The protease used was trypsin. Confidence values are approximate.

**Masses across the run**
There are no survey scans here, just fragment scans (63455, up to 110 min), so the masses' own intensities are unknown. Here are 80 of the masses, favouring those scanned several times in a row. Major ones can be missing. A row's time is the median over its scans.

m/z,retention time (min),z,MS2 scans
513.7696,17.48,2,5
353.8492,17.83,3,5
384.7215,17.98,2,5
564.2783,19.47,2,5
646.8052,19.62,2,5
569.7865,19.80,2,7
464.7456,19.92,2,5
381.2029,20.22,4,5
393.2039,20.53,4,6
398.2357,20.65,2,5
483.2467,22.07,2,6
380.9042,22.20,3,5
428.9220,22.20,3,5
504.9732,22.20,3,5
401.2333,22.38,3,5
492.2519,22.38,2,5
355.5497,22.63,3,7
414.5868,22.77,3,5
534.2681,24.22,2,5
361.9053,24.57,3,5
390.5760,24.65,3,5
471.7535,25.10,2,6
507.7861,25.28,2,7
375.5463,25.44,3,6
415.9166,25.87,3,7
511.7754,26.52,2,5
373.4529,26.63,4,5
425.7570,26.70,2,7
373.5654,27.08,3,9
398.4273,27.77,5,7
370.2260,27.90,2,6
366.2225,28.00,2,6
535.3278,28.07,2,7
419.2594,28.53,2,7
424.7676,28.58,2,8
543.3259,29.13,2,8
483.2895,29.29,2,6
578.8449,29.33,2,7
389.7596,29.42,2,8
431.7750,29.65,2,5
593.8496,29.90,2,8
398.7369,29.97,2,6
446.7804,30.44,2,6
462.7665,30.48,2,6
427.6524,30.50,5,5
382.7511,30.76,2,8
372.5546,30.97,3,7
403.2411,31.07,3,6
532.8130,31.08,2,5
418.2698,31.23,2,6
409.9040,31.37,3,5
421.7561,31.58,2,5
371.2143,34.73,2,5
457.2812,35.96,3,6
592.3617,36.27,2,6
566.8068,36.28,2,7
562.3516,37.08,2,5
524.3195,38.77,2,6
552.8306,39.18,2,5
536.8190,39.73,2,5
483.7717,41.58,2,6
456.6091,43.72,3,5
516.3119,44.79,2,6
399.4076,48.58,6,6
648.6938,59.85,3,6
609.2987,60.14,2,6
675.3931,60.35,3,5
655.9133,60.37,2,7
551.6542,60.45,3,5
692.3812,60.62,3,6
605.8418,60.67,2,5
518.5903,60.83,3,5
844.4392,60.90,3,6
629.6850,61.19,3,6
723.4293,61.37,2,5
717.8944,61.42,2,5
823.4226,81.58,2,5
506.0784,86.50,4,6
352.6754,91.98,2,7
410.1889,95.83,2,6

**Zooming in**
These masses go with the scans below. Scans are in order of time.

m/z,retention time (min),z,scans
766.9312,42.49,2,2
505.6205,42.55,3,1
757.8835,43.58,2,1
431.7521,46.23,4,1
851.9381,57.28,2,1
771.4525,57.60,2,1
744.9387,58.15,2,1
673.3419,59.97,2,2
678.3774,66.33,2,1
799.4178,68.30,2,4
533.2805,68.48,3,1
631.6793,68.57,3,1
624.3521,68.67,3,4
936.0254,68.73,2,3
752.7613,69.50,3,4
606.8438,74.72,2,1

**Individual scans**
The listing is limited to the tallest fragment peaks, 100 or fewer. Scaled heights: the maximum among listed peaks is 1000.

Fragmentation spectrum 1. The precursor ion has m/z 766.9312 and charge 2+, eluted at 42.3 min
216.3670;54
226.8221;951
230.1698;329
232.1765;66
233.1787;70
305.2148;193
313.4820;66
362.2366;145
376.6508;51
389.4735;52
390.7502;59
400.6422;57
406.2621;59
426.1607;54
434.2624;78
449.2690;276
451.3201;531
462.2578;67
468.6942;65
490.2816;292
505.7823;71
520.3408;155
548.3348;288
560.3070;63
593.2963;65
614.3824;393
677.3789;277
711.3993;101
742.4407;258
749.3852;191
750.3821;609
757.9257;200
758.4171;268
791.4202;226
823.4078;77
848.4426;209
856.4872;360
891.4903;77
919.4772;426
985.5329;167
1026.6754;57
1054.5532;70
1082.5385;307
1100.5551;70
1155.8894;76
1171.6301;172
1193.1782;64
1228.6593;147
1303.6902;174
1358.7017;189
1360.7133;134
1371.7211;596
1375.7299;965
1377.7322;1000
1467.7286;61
Top candidate: [+304.2071]-GSVENGAYK[+304.2071] (confident, 99%)
Ions assigned: y1 = 451.32, y2 = 614.38, y4 = 742.44, y5 = 856.49, y6 = 985.53, y8 = 1171.63, b1 = 362.24, b2 = 449.27, b3 = 548.33, b4 = 677.38, b5 = 791.42, b6 = 848.44, b7 = 919.48, b8 = 1082.54, a3 = 520.34, a7 = 891.49, a8 = 1054.55, p-H2O(2+) = 757.93, p-NH3(2+) = 758.42, tag ion = 305.21

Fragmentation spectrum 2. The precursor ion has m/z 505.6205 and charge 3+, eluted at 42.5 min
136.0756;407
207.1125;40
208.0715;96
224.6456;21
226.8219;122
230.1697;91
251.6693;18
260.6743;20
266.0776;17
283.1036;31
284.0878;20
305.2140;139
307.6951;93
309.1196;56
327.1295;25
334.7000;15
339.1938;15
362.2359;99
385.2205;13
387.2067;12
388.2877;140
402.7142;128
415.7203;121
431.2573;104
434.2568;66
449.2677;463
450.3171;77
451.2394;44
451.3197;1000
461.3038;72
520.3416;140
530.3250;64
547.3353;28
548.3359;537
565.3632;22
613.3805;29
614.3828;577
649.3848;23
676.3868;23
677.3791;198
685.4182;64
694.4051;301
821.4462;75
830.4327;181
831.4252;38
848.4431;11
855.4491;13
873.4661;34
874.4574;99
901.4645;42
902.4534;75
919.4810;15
Top candidate: unidentified

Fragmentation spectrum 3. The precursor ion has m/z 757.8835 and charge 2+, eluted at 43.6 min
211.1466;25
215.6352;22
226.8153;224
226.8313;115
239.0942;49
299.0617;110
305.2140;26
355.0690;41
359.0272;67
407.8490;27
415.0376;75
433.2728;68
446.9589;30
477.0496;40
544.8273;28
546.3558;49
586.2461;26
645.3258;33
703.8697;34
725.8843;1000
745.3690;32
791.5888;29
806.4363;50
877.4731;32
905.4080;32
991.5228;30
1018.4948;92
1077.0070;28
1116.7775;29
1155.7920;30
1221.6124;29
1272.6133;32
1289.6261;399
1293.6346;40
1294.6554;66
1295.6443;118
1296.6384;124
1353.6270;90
Top candidate: [+304.2071]-QLMEANTTM[+15.9949]R (fairly confident, 90%)
Ions assigned: b1 = 433.27, b2 = 546.36, b4 = 806.44, b5 = 877.47, b6 = 991.52, y6-CH4SO = 645.33, y8-CH4SO = 905.41, y9-CH4SO = 1018.49, p-CH4SO(2+) = 725.88, tag ion = 305.21

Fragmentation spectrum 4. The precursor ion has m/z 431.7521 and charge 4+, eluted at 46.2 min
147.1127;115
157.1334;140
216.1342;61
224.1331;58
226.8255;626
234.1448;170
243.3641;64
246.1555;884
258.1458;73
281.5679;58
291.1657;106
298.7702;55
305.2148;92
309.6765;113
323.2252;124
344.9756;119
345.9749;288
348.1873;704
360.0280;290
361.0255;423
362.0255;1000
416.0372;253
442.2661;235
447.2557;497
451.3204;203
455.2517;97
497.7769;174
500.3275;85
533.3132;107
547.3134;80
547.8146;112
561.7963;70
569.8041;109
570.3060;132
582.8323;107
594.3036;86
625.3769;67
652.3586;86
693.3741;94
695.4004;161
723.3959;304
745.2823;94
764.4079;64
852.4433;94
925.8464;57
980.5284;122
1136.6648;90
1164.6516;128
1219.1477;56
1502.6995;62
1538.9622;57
Top candidate: unidentified

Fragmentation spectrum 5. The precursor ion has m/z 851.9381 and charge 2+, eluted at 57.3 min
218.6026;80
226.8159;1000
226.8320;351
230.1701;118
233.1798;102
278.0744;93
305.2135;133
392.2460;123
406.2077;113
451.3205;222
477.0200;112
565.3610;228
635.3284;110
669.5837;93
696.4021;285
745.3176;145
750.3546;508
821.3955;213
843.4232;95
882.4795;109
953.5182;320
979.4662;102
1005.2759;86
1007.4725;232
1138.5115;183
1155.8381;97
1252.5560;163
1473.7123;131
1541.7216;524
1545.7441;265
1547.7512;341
Top candidate: [+304.2071]-SGGEDAWMNK[+304.2071] (confident, 99%)
Ions assigned: y1 = 451.32, y2 = 565.36, y3 = 696.40, y4 = 882.48, y5 = 953.52, b1 = 392.25, b4 = 635.33, b5 = 750.35, b6 = 821.40, b7 = 1007.47, b8 = 1138.51, b9 = 1252.56, p-NH3(2+) = 843.42, tag ion = 305.21

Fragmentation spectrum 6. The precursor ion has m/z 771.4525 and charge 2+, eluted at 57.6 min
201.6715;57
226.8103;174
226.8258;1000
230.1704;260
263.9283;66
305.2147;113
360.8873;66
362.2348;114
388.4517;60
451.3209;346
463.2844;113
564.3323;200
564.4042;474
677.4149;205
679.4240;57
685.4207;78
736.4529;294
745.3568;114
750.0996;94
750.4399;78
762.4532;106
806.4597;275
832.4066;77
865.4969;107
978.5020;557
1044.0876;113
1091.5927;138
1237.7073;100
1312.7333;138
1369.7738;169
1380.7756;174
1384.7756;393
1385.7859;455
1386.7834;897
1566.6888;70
Top candidate: [+304.2071]-GTTLQ[+0.9840]GDLK[+304.2071] (confident, 99%)
Ions assigned: y1 = 451.32, y2 = 564.40, y4 = 736.45, y5 = 865.50, b1 = 362.23, b2 = 463.28, b3 = 564.33, b4 = 677.41, b5 = 806.46, b7 = 978.50, b8 = 1091.59, p-H2O(2+) = 762.45, tag ion = 305.21

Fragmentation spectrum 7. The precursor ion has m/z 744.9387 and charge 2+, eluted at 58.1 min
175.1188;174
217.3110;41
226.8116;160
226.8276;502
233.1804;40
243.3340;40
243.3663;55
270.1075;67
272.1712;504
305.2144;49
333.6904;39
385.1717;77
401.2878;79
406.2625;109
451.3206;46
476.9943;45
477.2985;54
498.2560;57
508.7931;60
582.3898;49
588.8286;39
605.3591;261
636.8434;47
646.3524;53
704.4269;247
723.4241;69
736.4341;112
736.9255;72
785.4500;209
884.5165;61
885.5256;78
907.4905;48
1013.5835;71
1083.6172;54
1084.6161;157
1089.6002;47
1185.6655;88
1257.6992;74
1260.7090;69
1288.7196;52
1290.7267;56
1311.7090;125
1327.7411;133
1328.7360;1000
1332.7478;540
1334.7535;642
Top candidate: [+304.2071]-TAQVPSAELIR (confident, 99%)
Ions assigned: y1 = 175.12, y3 = 401.29, y7 = 785.45, y8 = 884.52, y10 = 1083.62, b1 = 406.26, b2 = 477.30, b3 = 605.36, b4 = 704.43, internal-PSAE = 385.17, internal-PSAEL = 498.26, tag ion = 305.21

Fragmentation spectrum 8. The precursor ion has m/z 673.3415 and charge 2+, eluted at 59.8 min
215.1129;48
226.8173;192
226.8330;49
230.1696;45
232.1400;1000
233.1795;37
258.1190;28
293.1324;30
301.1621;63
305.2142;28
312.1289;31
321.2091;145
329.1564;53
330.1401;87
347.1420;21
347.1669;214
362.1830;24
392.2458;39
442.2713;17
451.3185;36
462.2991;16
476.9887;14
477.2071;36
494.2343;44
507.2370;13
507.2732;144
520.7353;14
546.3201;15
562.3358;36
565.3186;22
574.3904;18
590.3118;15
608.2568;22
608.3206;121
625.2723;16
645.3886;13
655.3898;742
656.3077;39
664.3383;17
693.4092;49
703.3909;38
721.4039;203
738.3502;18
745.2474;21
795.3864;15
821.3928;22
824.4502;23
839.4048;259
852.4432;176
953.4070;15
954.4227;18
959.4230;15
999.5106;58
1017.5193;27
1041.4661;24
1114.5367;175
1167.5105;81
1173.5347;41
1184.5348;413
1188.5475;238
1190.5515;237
Top candidate: [+304.2071]-SDTLMFN[+0.9840]GR (confident, 99%)
Ions assigned: y2 = 232.14, y3 = 347.17, y4 = 494.23, y5 = 625.27, y7 = 839.40, b1 = 392.25, b2 = 507.27, b3 = 608.32, b4 = 721.40, b5 = 852.44, b6 = 999.51, b7 = 1114.54, y2-NH3 = 215.11, y3-H2O = 329.16, y3-NH3 = 330.14, y4-NH3 = 477.21, y7-H2O = 821.39, b3-H2O = 590.31, b4-H2O = 703.39, a4 = 693.41, a5 = 824.45, p-H2O(2+) = 664.34, tag ion = 305.21

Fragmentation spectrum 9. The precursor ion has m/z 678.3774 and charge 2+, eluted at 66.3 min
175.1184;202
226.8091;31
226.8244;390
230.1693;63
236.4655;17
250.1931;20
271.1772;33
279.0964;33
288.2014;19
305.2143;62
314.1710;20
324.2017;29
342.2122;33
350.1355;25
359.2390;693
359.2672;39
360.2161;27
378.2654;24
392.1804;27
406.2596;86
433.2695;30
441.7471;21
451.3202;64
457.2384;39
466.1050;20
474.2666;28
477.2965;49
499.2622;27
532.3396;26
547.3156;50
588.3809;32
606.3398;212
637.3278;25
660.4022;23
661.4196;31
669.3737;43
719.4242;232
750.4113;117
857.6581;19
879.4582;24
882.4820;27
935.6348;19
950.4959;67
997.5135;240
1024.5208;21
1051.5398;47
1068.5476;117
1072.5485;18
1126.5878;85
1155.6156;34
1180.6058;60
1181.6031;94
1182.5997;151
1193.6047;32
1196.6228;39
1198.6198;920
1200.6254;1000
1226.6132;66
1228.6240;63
Top candidate: [+304.2071]-TAELYDALR (confident, 99%)
Ions assigned: y1 = 175.12, y2 = 288.20, y3 = 359.24, y4 = 474.27, y5 = 637.33, y6 = 750.41, y7 = 879.46, y8 = 950.50, b1 = 406.26, b2 = 477.30, b3 = 606.34, b4 = 719.42, b5 = 882.48, b6 = 997.51, b7 = 1068.55, y2-NH3 = 271.18, y3-NH3 = 342.21, y4-NH3 = 457.24, a1 = 378.27, p-H2O(2+) = 669.37, internal-AEL = 314.17, internal-YDA = 350.14, internal-LYD = 392.18, tag ion = 305.21

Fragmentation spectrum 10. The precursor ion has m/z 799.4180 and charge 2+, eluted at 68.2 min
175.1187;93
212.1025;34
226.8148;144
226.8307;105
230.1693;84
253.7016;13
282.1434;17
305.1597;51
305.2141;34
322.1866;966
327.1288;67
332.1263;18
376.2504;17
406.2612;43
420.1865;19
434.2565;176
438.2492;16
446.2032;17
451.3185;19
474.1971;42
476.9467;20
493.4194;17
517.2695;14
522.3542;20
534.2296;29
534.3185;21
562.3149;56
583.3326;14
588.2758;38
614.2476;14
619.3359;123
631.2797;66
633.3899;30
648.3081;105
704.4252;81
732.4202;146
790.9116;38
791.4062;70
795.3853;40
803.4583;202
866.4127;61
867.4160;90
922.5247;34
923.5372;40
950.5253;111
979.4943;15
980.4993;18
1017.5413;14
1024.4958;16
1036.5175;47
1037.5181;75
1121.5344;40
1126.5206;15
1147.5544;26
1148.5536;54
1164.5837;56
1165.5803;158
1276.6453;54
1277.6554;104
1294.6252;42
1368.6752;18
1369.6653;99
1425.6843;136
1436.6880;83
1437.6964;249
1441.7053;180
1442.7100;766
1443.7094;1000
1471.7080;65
Top candidate: [+304.2071]-EQGIAFPNDFR (confident, 99%)
Ions assigned: y1 = 175.12, y2 = 322.19, y5 = 648.31, y6 = 795.39, y7 = 866.41, y8 = 979.49, y9 = 1036.52, y10 = 1164.58, b1 = 434.26, b2 = 562.31, b3 = 619.34, b4 = 732.42, b5 = 803.46, b6 = 950.53, b9 = 1276.65, y2-NH3 = 305.16, y3-NH3 = 420.19, y4-NH3 = 534.23, y5-NH3 = 631.28, y10-NH3 = 1147.55, a1 = 406.26, a2 = 534.32, a4 = 704.43, a6 = 922.52, p-NH3(2+) = 790.91, internal-PND = 327.13, internal-FPND = 474.20, tag ion = 305.21, p-NH3(2+) isotope = 791.41

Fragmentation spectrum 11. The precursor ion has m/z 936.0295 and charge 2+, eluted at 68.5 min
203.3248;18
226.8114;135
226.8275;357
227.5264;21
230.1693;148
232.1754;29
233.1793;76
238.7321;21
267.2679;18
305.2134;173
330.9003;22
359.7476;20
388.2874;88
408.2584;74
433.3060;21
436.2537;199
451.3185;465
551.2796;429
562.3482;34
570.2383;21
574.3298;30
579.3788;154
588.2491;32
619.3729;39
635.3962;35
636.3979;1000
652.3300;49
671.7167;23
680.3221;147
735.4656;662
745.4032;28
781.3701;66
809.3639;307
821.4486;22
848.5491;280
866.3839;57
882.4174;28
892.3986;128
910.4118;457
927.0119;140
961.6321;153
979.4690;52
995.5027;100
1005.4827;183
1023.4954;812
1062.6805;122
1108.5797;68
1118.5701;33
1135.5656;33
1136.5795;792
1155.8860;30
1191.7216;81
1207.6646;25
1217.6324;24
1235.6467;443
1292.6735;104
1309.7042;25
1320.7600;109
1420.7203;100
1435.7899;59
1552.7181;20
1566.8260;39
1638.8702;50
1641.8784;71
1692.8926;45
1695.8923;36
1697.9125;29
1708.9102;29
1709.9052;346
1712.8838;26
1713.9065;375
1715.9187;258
Top candidate: [+304.2071]-MDEETLIVGQK[+304.2071] (confident, 99%)
Ions assigned: y1 = 451.32, y2 = 579.38, y3 = 636.40, y4 = 735.47, y5 = 848.55, y6 = 961.63, y7 = 1062.68, y8 = 1191.72, y9 = 1320.76, y10 = 1435.79, b1 = 436.25, b2 = 551.28, b3 = 680.32, b4 = 809.36, b5 = 910.41, b6 = 1023.50, b7 = 1136.58, b8 = 1235.65, b9 = 1292.67, b10 = 1420.72, y1-H2O = 433.31, y2-NH3 = 562.35, y3-NH3 = 619.37, b5-H2O = 892.40, b6-H2O = 1005.48, b7-H2O = 1118.57, b8-H2O = 1217.63, a1 = 408.26, a3 = 652.33, a4 = 781.37, a5 = 882.42, a6 = 995.50, a7 = 1108.58, p-H2O(2+) = 927.01, tag ion = 305.21

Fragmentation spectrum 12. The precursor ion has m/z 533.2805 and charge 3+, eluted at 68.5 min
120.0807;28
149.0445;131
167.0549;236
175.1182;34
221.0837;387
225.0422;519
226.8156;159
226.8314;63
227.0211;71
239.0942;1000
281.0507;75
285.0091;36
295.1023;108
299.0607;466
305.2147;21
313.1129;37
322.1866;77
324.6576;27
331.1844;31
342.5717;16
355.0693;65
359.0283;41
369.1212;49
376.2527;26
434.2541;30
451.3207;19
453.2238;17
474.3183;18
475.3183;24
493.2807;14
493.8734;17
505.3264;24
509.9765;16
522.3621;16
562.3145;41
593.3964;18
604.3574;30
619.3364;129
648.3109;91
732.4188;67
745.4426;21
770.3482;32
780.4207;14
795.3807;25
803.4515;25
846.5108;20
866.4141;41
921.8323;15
Same neutral mass as scan 10, in a different charge state and at about the same time. Shared peaks include that scan's b3, b4, b5, y1, y2, y5, y6 and y7.
Top candidate: [+304.2071]-EQGIAFPNDFR (fairly confident, 90%)
Ions assigned: y1 = 175.12, y2 = 322.19, y5 = 648.31, y5(2+) = 324.66, y6 = 795.38, y7 = 866.41, b1 = 434.25, b2 = 562.31, b3 = 619.34, b4 = 732.42, b5 = 803.45, Imm-F = 120.08, tag ion = 305.21

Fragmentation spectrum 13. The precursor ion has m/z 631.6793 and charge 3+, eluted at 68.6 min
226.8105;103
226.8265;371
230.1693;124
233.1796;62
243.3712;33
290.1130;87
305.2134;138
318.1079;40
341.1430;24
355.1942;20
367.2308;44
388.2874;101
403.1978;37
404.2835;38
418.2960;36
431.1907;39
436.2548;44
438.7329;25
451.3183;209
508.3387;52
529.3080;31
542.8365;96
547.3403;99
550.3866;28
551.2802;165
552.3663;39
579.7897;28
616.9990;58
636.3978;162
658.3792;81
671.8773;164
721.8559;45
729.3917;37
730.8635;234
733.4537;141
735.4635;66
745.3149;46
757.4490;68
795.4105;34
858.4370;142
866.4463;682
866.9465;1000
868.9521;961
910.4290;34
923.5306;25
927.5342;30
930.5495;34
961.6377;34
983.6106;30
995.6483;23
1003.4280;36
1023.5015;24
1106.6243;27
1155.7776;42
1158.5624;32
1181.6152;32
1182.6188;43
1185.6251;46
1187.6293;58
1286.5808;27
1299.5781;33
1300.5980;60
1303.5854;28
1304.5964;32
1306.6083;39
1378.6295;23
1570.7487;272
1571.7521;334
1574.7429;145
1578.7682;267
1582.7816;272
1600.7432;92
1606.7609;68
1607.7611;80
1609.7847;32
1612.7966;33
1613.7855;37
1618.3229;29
Top candidate: unassigned

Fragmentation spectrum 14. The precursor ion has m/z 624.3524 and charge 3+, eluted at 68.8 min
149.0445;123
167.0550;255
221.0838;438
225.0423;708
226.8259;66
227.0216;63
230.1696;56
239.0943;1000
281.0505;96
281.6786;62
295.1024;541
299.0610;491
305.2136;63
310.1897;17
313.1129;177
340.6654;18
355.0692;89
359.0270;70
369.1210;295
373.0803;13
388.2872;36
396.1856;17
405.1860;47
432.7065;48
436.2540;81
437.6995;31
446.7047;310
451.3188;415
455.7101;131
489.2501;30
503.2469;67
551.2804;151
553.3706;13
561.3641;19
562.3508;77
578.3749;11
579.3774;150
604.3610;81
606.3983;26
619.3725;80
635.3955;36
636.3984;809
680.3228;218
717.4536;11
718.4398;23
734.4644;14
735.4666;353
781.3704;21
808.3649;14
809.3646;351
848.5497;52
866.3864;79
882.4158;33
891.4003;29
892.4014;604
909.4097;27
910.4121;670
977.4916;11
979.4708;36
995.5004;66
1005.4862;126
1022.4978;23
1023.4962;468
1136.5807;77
The same neutral mass as scan 11, in a different charge state and at about the same time. The peaks in common include scan 11's b5, b6, b7, y1, y2, y3, y4 and y5.
Top candidate: [+304.2071]-MDEETLIVGQK[+304.2071] (confident, 99%)
Ions assigned: y1 = 451.32, y2 = 579.38, y3 = 636.40, y4 = 735.47, y5 = 848.55, b1 = 436.25, b2 = 551.28, b3 = 680.32, b4 = 809.36, b5 = 910.41, b6 = 1023.50, b7 = 1136.58, y2-H2O = 561.36, y2-NH3 = 562.35, y2-NH3(2+) = 281.68, y3-NH3 = 619.37, y3-NH3(2+) = 310.19, y4-H2O = 717.45, y4-NH3 = 718.44, b5-H2O = 892.40, b6-H2O = 1005.49, a4 = 781.37, a5 = 882.42, a6 = 995.50, tag ion = 305.21

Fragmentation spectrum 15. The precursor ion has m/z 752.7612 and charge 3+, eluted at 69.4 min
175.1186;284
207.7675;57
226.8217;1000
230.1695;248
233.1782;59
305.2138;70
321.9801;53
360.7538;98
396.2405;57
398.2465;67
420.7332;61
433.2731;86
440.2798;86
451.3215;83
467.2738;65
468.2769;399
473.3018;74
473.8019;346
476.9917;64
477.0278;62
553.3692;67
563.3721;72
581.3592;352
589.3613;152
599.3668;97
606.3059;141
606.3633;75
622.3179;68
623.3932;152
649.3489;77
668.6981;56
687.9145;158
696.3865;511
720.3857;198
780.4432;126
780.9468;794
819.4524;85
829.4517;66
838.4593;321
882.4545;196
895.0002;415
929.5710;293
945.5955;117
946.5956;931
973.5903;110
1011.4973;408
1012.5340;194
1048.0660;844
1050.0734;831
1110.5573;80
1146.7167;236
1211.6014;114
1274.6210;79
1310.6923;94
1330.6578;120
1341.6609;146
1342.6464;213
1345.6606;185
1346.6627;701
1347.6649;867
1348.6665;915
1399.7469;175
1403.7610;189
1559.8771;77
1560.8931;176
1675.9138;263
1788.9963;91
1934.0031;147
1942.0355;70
Top candidate: [+304.2071]-YLN[+0.9840]GEEVTVPELK[+304.2071]R (confident, 99%)
Ions assigned: y1 = 175.12, y3(2+) = 360.75, y5 = 946.60, y5(2+) = 473.80, y7 = 1146.72, y8(2+) = 623.39, y9(2+) = 687.91, y11 = 1560.89, y11(2+) = 780.95, y12 = 1675.91, y12(2+) = 838.46, y13 = 1789.00, y13(2+) = 895.00, b1 = 468.28, b2 = 581.36, b3 = 696.39, b5 = 882.45, b6 = 1011.50, b7 = 1110.56, b8 = 1211.60, y5-NH3 = 929.57, y12-H2O(2+) = 829.45, a1 = 440.28, a2 = 553.37, tag ion = 305.21

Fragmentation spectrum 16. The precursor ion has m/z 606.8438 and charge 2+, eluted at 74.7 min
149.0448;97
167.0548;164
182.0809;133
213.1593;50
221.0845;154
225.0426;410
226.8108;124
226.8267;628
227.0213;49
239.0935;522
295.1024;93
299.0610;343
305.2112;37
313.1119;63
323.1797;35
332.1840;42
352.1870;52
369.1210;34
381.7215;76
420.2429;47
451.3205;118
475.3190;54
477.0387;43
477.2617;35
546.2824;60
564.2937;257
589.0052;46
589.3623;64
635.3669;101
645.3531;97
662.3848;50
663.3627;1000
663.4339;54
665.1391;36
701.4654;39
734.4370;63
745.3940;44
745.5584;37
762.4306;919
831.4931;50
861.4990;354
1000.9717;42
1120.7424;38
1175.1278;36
Top candidate: [+304.2071]-DGSVVVLGY (confident, 99%)
Ions assigned: y1 = 182.08, y3 = 352.19, b1 = 420.24, b2 = 477.26, b3 = 564.29, b4 = 663.36, b5 = 762.43, b6 = 861.50, b3-H2O = 546.28, b4-H2O = 645.35, a4 = 635.37, a5 = 734.44, internal-VL = 213.16, tag ion = 305.21

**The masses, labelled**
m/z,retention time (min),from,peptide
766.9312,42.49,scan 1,[+304.2071]-GSVENGAYK[+304.2071]
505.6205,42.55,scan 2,unassigned
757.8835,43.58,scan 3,[+304.2071]-QLMEANTTM[+15.9949]R
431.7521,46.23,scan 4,unassigned
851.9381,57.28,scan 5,[+304.2071]-SGGEDAWMNK[+304.2071]
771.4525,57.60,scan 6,[+304.2071]-GTTLQ[+0.9840]GDLK[+304.2071]
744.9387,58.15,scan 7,[+304.2071]-TAQVPSAELIR
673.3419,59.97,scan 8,[+304.2071]-SDTLMFN[+0.9840]GR
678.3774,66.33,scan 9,[+304.2071]-TAELYDALR
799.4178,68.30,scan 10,[+304.2071]-EQGIAFPNDFR
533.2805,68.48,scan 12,[+304.2071]-EQGIAFPNDFR
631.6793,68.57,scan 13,unassigned
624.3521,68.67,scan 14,[+304.2071]-MDEETLIVGQK[+304.2071]
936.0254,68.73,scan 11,[+304.2071]-MDEETLIVGQK[+304.2071]
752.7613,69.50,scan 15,[+304.2071]-YLN[+0.9840]GEEVTVPELK[+304.2071]R
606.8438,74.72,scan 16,[+304.2071]-DGSVVVLGY